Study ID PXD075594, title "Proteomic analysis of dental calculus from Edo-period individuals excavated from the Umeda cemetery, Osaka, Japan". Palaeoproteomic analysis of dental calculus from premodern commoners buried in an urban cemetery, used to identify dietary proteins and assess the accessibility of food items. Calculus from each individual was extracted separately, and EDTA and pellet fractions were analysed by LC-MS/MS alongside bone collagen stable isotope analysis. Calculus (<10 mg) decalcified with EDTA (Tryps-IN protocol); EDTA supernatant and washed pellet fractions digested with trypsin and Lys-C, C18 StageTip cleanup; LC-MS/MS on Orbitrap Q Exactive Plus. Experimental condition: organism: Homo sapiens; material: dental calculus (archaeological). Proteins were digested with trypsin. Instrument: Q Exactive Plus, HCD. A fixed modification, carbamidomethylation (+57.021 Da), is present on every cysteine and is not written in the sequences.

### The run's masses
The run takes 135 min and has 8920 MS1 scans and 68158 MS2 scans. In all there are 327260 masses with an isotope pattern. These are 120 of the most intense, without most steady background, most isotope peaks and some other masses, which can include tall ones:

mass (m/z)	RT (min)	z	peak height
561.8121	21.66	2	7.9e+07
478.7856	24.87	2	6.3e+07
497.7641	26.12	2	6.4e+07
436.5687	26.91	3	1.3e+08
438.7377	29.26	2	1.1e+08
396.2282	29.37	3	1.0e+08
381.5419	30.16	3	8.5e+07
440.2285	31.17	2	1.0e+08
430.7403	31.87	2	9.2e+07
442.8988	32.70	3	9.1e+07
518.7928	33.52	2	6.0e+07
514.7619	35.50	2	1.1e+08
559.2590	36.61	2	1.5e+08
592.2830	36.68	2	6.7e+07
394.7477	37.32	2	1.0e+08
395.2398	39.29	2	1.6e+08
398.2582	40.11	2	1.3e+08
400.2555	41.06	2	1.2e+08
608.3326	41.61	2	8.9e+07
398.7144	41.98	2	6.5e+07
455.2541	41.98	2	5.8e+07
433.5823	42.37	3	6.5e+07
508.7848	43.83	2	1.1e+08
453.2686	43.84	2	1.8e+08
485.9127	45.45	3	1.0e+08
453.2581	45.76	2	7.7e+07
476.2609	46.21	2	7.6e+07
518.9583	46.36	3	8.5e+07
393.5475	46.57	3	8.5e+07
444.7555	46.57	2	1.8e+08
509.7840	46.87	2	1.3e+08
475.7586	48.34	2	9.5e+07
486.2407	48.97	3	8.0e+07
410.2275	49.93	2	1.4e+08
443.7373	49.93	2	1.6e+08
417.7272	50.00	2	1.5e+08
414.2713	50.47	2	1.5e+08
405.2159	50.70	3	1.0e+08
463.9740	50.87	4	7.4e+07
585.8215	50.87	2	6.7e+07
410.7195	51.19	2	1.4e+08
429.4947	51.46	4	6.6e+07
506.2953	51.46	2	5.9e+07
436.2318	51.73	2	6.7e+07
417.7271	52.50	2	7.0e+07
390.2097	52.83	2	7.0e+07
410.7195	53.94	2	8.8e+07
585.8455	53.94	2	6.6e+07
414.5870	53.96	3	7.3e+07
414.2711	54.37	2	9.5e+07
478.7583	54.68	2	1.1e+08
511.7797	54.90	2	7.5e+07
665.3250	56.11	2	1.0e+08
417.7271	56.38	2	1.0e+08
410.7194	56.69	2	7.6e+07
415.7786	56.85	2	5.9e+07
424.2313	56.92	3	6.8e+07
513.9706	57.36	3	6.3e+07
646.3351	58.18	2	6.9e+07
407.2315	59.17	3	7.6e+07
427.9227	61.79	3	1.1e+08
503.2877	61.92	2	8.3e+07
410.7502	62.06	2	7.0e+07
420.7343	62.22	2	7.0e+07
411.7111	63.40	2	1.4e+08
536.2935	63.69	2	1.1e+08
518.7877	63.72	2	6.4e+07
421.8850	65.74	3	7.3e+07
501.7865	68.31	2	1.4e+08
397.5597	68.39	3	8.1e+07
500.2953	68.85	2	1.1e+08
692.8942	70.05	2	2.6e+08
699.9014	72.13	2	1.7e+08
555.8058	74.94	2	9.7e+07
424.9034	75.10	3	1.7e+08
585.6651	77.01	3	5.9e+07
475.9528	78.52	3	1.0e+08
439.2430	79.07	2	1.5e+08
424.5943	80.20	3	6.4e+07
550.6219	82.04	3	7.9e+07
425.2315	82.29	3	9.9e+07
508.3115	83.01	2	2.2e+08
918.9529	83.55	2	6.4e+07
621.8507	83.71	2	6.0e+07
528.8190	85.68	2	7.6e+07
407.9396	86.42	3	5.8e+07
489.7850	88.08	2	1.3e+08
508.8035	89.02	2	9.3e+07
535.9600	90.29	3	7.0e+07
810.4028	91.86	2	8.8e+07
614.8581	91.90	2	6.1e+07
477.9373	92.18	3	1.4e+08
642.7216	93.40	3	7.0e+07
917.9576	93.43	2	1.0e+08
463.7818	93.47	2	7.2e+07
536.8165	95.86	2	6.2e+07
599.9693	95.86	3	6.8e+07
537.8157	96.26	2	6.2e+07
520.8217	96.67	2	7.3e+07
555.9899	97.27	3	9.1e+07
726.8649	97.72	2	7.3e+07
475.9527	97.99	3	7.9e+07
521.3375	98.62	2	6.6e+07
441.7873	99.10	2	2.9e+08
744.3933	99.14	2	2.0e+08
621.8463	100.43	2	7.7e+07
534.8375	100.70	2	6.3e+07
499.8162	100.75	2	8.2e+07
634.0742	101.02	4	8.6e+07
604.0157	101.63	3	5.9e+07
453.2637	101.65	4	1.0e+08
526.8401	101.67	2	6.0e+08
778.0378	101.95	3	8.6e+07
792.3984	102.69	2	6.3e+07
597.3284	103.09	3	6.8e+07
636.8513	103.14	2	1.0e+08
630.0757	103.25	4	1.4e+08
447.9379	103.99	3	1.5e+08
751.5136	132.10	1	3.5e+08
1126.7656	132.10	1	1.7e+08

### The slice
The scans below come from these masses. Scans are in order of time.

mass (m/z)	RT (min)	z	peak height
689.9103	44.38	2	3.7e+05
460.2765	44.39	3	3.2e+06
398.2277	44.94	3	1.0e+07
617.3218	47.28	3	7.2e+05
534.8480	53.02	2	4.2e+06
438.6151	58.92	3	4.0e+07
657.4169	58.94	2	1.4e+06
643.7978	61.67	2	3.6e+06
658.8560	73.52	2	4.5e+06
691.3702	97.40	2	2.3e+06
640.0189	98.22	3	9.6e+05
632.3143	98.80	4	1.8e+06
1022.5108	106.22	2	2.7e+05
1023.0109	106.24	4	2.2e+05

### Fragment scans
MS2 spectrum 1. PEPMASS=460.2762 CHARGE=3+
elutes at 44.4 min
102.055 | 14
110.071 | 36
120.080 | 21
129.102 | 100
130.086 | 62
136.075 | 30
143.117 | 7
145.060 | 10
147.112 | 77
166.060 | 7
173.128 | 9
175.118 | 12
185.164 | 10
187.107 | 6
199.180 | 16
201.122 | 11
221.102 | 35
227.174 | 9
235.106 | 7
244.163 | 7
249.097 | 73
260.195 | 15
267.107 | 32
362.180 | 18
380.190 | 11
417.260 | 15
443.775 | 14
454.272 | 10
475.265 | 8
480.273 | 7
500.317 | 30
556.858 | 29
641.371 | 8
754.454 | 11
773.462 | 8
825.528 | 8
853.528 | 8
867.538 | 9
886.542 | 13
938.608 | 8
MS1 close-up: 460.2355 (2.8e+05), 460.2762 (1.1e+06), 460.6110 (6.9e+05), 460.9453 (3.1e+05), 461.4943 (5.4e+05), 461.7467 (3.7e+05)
Top candidate: EHILLSRQVGVK
Estimated probability: 90%
Annotation:
102.055,a1
110.071,Imm-H
129.102,y1-H2O
130.086,y1-NH3
147.112,y1
173.128,internal LS-CO
199.180,internal IL-CO
201.122,internal LS
227.174,internal IL
249.097,b2-H2O
267.107,b2
362.180,b3-H2O
380.190,b3
417.260,y11^3
443.775,y8^2
454.272,prec-H2O^3
475.265,b4-H2O
480.273,b8-H2O^2
500.317,y9^2
556.858,y10^2
773.462,y7
886.542,y8

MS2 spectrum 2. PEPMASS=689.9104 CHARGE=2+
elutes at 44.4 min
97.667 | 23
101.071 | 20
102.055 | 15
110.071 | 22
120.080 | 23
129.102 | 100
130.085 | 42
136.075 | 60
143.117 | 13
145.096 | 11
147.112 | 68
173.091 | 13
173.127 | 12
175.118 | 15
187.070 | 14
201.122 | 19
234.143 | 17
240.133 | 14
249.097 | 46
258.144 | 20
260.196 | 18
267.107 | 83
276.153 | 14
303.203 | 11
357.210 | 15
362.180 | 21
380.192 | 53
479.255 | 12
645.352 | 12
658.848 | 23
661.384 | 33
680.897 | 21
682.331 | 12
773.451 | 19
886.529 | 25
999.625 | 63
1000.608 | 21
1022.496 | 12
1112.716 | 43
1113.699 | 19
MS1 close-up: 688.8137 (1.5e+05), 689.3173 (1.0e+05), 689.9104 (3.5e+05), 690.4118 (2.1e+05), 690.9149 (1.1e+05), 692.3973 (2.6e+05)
Same neutral mass as scan 1, at another charge and at about the same time. Shared peaks include that scan's b2, b3, y1, y7 and y8.
Top candidate: EHILLSRQVGVK
Estimated probability: 90%
Annotation:
101.071,Imm-Q
102.055,a1
110.071,Imm-H
129.102,y1-H2O
130.085,y1-NH3
147.112,y1
173.127,internal LS-CO
201.122,internal LS
249.097,b2-H2O
267.107,b2
303.203,y3
362.180,b3-H2O
380.192,b3
680.897,prec-H2O^2
773.451,y7
886.529,y8
999.625,y9
1112.716,y10

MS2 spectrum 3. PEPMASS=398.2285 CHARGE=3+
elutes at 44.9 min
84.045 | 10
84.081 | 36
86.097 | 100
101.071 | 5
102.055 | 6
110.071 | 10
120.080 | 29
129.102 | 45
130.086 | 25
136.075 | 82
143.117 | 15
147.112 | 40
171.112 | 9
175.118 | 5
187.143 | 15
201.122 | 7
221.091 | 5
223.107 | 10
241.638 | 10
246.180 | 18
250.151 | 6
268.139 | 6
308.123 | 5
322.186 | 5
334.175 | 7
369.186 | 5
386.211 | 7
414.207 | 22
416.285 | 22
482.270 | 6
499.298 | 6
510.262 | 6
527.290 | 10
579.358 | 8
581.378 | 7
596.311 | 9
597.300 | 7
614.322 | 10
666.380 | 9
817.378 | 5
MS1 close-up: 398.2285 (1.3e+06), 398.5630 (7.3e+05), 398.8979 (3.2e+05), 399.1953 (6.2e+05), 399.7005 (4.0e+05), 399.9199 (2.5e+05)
Top candidate: QREISYGLVK
Estimated probability: 98%
Annotation:
84.045,Imm-E-H2O
84.081,Imm-K-NH3
86.097,Imm-L/I
101.071,a1
102.055,Imm-E
129.102,y1-H2O
130.086,y1-NH3
136.075,Imm-Y
143.117,internal GL-CO
147.112,y1
171.112,internal GL
201.122,internal IS
221.091,internal YG
246.180,y2
268.139,b2-NH3
308.123,internal SYG
334.175,internal YGL
386.211,a3
414.207,b3
416.285,y4
499.298,a4
510.262,b4-NH3
527.290,b4
596.311,b5-H2O
597.300,b5-NH3
614.322,b5
666.380,y6
817.378,b7-NH3

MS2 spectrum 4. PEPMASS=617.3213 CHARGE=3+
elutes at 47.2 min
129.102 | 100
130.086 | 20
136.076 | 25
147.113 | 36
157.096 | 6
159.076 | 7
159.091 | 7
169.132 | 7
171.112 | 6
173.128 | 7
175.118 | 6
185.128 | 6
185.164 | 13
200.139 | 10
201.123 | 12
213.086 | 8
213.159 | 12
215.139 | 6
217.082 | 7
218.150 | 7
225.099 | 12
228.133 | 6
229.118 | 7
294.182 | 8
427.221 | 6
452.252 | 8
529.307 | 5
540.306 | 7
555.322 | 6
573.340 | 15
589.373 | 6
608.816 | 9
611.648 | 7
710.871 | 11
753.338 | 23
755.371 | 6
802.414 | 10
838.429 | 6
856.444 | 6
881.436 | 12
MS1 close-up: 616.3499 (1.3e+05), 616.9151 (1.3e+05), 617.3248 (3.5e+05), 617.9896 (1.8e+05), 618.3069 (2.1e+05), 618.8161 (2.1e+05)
Top candidate: ETAKPTVEIKGEN[+0.9840]GTFK
Estimated probability: 85%
Annotation:
129.102,y1-H2O
130.086,y1-NH3
147.113,y1
213.086,b2-H2O
294.182,y2
427.221,internal PTVE
452.252,y4
540.306,b10-H2O^2
611.648,prec-NH3^3
710.871,y13^2
753.338,y7
838.429,b8-H2O
856.444,b8
881.436,y8

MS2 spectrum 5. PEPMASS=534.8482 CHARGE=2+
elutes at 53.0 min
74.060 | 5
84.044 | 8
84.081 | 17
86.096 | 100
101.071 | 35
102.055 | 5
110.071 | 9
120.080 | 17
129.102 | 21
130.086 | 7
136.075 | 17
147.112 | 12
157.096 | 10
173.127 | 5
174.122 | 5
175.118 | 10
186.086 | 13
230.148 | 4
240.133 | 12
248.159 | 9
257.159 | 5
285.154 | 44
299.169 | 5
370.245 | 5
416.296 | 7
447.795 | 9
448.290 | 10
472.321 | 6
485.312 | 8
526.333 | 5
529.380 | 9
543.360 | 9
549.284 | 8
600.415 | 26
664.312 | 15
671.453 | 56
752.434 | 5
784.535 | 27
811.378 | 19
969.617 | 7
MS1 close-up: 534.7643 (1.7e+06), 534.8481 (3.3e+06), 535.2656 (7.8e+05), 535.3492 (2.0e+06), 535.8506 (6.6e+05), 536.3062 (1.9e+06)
Top candidate: VGQIAAIIRK
Estimated probability: 99%
Annotation:
84.044,Imm-Q-NH3
84.081,Imm-K-NH3
86.096,Imm-L/I
101.071,Imm-Q
129.102,a2
130.086,y1-NH3
147.112,y1
157.096,b2
186.086,internal GQ
257.159,a3
285.154,b3
299.169,internal GQI
416.296,y3
448.290,y8-NH3^2
485.312,y9^2
526.333,prec-NH3^2
529.380,y4
600.415,y5
671.453,y6
784.535,y7
969.617,y9

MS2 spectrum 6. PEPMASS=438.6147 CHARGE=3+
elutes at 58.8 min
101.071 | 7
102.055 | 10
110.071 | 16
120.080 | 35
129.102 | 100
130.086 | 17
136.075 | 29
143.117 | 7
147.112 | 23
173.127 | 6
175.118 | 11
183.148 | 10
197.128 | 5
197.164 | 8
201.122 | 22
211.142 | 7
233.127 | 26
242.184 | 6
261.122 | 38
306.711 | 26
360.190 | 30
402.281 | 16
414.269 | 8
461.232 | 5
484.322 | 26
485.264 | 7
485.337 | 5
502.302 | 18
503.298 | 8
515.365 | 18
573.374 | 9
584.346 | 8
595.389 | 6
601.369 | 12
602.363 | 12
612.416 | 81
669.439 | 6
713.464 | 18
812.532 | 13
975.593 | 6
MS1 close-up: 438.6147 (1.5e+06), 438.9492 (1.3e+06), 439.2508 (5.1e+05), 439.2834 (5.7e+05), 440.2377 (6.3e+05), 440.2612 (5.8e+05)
Top candidate: KLPYVTPLVRK
Estimated probability: 99%
Annotation:
129.102,y1-H2O
130.086,y1-NH3
136.075,Imm-Y
147.112,y1
173.127,internal VT-CO
183.148,internal LP-CO
201.122,internal VT
211.142,internal LP
233.127,internal PY-CO
242.184,b2
261.122,internal PY
306.711,y5^2
360.190,internal PYV
402.281,y3
502.302,b4
515.365,y4
573.374,a5
584.346,b5-NH3
595.389,y5-NH3
601.369,b5
612.416,y5
713.464,y6
812.532,y7
975.593,y8

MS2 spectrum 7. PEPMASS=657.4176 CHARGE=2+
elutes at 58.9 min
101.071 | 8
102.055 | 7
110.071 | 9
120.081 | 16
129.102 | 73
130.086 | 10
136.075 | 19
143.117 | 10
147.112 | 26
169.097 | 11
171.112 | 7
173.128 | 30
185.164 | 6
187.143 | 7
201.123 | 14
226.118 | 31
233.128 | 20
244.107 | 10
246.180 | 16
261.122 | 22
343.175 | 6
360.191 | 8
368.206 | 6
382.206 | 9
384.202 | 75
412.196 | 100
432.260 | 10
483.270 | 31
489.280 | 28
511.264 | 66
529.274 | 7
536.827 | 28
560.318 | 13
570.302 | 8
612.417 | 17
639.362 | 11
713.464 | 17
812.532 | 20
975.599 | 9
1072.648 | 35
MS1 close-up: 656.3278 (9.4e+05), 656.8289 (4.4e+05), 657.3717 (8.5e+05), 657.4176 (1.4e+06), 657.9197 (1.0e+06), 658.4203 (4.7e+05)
Same neutral mass as scan 6, in a different charge state and at about the same time. The peaks in common include scan 6's y1, y5, y6, y7 and y8.
Top candidate: KLPYVTPLVRK
Estimated probability: 99%
Annotation:
129.102,y1-H2O
130.086,y1-NH3
136.075,Imm-Y
147.112,y1
360.191,internal PYV
536.827,y9^2
612.417,y5
713.464,y6
812.532,y7
975.599,y8
1072.648,y9

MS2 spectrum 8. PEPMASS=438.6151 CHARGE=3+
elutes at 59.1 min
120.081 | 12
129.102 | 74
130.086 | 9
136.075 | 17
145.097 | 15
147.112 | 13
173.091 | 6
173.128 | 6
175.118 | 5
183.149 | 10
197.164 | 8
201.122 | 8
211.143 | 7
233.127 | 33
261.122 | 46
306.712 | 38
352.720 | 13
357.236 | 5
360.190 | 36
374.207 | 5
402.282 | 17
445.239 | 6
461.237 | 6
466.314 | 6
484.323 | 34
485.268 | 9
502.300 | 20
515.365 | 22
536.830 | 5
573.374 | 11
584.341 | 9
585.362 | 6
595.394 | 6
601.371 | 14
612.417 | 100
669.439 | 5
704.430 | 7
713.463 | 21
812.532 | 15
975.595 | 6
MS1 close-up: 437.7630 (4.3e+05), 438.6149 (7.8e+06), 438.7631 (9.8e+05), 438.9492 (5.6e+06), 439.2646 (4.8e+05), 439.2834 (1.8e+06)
The same precursor as scan 6 and at about the same time. Shared peaks include that scan's y1, y3, y4, y5, y5^2, y6, y7 and y8.
Top candidate: KLPYVTPLVRK
Estimated probability: 99%
Annotation:
129.102,y1-H2O
130.086,y1-NH3
136.075,Imm-Y
147.112,y1
173.128,internal VT-CO
183.149,internal LP-CO
201.122,internal VT
211.143,internal LP
233.127,internal PY-CO
261.122,internal PY
306.712,y5^2
357.236,y6^2
360.190,internal PYV
374.207,internal LPY
402.282,y3
461.237,internal PYVT
466.314,internal PLVR
502.300,b4
515.365,y4
536.830,y9^2
573.374,a5
584.341,b5-NH3
595.394,y5-NH3
601.371,b5
612.417,y5
713.463,y6
812.532,y7
975.595,y8

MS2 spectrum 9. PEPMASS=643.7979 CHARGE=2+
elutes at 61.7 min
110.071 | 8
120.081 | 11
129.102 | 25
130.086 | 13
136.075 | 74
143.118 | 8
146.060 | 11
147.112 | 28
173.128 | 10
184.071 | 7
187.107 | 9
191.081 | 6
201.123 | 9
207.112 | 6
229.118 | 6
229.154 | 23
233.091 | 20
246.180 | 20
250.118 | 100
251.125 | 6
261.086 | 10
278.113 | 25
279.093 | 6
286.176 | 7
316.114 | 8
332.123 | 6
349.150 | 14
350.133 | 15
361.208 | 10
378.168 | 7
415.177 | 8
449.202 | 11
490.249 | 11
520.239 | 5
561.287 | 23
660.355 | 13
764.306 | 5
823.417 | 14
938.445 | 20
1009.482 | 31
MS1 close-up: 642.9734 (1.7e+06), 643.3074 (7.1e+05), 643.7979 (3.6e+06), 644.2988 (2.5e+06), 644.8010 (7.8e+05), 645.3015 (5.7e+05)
Top candidate: NYADYVAEDVK
Estimated probability: 99%
Annotation:
129.102,y1-H2O
130.086,y1-NH3
136.075,Imm-Y
147.112,y1
229.154,y2-NH3
246.180,y2
250.118,a2
261.086,b2-NH3
278.113,b2
316.114,internal AED
332.123,b3-NH3
349.150,b3
350.133,internal YAD
361.208,y3
378.168,internal DYV
449.202,internal ADYV
490.249,y4
561.287,y5
660.355,y6
823.417,y7
938.445,y8
1009.482,y9

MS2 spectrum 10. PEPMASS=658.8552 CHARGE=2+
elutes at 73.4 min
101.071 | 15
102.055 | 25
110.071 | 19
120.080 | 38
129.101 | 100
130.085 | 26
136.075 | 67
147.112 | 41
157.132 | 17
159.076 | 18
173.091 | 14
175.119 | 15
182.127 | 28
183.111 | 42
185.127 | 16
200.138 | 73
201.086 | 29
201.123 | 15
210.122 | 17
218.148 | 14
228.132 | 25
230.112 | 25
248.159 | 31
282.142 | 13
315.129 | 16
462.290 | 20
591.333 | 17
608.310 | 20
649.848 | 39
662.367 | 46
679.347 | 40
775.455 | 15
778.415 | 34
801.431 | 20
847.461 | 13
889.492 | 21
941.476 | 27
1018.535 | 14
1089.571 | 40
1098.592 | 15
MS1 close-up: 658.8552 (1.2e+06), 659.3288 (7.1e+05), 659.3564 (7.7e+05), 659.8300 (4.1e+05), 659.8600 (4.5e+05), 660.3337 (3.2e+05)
Top candidate: QVAENIAETLTK
Estimated probability: 99%
Annotation:
101.071,a1
102.055,Imm-E
129.101,y1-H2O
130.085,y1-NH3
147.112,y1
157.132,internal IA-CO
173.091,internal AE-CO
185.127,internal IA
200.138,a2
201.086,internal AE
210.122,b2-H2O
228.132,b2
248.159,y2
282.142,b3-NH3
315.129,internal AEN
462.290,y4
591.333,y5
649.848,prec-H2O^2
662.367,y6
775.455,y7
889.492,y8
1018.535,y9
1089.571,y10

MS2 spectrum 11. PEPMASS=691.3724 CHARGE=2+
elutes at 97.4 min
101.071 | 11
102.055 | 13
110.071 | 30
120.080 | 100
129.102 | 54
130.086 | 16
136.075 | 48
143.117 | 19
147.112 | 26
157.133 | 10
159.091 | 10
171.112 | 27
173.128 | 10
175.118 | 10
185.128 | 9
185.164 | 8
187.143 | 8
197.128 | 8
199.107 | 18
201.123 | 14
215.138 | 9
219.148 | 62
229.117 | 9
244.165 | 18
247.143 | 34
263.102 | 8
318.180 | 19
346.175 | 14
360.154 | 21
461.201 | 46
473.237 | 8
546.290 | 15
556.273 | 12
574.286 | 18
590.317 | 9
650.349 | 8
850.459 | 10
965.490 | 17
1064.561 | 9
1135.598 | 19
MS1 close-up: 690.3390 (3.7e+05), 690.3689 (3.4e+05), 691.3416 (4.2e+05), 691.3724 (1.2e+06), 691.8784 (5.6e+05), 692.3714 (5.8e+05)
Top candidate: FVAVDSLSFTAPK
Estimated probability: 99%
Annotation:
120.080,Imm-F
129.102,y1-H2O
130.086,y1-NH3
143.117,internal VA-CO
147.112,y1
171.112,internal VA
173.128,internal SL-CO
201.123,internal SL
219.148,a2
244.165,y2
247.143,b2
318.180,b3
546.290,y5-NH3
650.349,y6
850.459,y8
965.490,y9
1064.561,y10
1135.598,y11

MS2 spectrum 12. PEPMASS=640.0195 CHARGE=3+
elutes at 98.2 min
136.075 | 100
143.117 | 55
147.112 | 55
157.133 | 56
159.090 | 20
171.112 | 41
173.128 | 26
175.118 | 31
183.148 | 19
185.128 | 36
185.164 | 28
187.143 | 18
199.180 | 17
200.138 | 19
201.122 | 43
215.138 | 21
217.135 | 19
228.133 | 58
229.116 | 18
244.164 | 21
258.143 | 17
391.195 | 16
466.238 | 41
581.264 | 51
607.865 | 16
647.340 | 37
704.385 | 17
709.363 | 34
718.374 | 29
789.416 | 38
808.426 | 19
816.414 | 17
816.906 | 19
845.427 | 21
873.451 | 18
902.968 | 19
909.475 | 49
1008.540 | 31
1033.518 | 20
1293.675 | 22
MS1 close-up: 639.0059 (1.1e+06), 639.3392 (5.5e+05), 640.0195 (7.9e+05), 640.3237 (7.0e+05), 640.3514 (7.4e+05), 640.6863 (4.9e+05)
Top candidate: IGGLGNLGDIVTVKN[+0.9840]GYAR
Estimated probability: 99%
Annotation:
136.075,Imm-Y
143.117,a2
171.112,b2
173.128,internal VT-CO
175.118,y1
200.138,a3
201.122,internal VT
228.133,b3
229.116,internal DI
466.238,y4
581.264,y5
647.340,y12^2
709.363,y6
789.416,y15^2
808.426,y7
902.968,y18^2
909.475,y8
1008.540,y9
1293.675,y12

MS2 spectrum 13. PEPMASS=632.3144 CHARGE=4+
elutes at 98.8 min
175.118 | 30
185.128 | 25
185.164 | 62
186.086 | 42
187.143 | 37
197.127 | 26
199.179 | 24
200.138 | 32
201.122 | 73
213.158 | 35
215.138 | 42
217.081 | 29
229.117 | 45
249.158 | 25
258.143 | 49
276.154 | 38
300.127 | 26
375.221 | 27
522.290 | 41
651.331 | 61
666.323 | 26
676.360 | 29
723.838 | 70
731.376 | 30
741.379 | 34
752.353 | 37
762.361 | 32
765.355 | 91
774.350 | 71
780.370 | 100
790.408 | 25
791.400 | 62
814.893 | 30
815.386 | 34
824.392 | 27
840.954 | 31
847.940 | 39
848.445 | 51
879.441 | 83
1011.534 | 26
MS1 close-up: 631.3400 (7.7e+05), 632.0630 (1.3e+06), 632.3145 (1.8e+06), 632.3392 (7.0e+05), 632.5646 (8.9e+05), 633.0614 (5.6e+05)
Top candidate: GQNLLGYRHYEDTVVEEFVEK isolated at M+1
Estimated probability: 99%
Annotation:
186.086,b2
201.122,internal TV
217.081,internal DT
229.117,internal VE
258.143,y2-H2O
276.154,y2
300.127,b3
375.221,y3
522.290,y4
651.331,y5
666.323,b11^2
723.838,b12^2
762.361,y6-H2O
765.355,b13-H2O^2
780.370,y6
814.893,b14-H2O^2
815.386,b14-NH3^2
879.441,y7

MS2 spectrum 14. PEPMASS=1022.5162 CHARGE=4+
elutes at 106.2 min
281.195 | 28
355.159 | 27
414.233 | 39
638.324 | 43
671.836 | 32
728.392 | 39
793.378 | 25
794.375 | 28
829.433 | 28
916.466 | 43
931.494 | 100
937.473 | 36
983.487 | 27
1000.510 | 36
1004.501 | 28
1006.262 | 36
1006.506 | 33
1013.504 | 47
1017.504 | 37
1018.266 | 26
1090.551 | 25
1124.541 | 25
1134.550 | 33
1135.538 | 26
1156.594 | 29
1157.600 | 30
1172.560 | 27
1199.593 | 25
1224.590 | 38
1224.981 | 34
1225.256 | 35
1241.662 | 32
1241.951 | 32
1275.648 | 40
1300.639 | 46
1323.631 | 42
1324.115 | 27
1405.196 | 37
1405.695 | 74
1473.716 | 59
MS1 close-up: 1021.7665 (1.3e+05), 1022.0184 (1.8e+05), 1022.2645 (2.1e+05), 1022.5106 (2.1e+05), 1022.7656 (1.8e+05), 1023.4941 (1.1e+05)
Top candidate: LIHPQQVDPGAEGVDTGDYITIHGVPEISMSTGPEIAGGK isolated at M+1
Estimated probability: 60%
Annotation:
355.159,internal PGAE
671.836,b13^2
728.392,y8
829.433,y9
916.466,y10
931.494,b8
1134.550,y12
1156.594,b11
1157.600,b11 13C
1473.716,y15

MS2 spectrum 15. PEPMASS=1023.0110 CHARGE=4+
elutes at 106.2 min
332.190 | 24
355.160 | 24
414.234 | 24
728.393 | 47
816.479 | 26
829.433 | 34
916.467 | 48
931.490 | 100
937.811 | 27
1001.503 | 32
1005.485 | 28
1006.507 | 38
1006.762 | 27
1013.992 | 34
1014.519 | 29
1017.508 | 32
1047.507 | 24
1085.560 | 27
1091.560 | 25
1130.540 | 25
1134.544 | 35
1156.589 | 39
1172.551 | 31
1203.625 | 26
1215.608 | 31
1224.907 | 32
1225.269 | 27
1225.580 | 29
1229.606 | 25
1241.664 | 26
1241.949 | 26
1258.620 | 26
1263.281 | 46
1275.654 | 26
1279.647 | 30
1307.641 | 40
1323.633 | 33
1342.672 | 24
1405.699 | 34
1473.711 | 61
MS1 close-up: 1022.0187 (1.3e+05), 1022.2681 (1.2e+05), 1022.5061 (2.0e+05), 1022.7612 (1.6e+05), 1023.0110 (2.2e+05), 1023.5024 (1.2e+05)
Top candidate: LIHPQQVDPGAEGVDTGDYITIHGVPEISMSTGPEIAGGK isolated at M+3
Estimated probability: 90%
Annotation:
332.190,y4
355.160,internal PGAE
728.393,y8
816.479,b7
829.433,y9
916.467,y10
931.490,b8
1047.507,y11
1085.560,b10
1134.544,y12
1156.589,b11
1229.606,y13-H2O
1342.672,b13
1473.711,y15

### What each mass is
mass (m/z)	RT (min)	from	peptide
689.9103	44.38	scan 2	EHILLSRQVGVK
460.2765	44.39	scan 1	EHILLSRQVGVK
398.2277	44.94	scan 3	QREISYGLVK
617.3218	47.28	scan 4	ETAKPTVEIKGEN[+0.9840]GTFK
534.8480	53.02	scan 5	VGQIAAIIRK
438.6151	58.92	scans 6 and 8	KLPYVTPLVRK
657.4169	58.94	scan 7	KLPYVTPLVRK
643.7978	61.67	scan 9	NYADYVAEDVK
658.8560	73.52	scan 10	QVAENIAETLTK
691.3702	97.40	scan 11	FVAVDSLSFTAPK
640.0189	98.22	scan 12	IGGLGNLGDIVTVKN[+0.9840]GYAR
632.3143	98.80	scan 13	GQNLLGYRHYEDTVVEEFVEK isolated at M+1
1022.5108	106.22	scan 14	LIHPQQVDPGAEGVDTGDYITIHGVPEISMSTGPEIAGGK isolated at M+1 (uncertain)
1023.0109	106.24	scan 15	LIHPQQVDPGAEGVDTGDYITIHGVPEISMSTGPEIAGGK isolated at M+3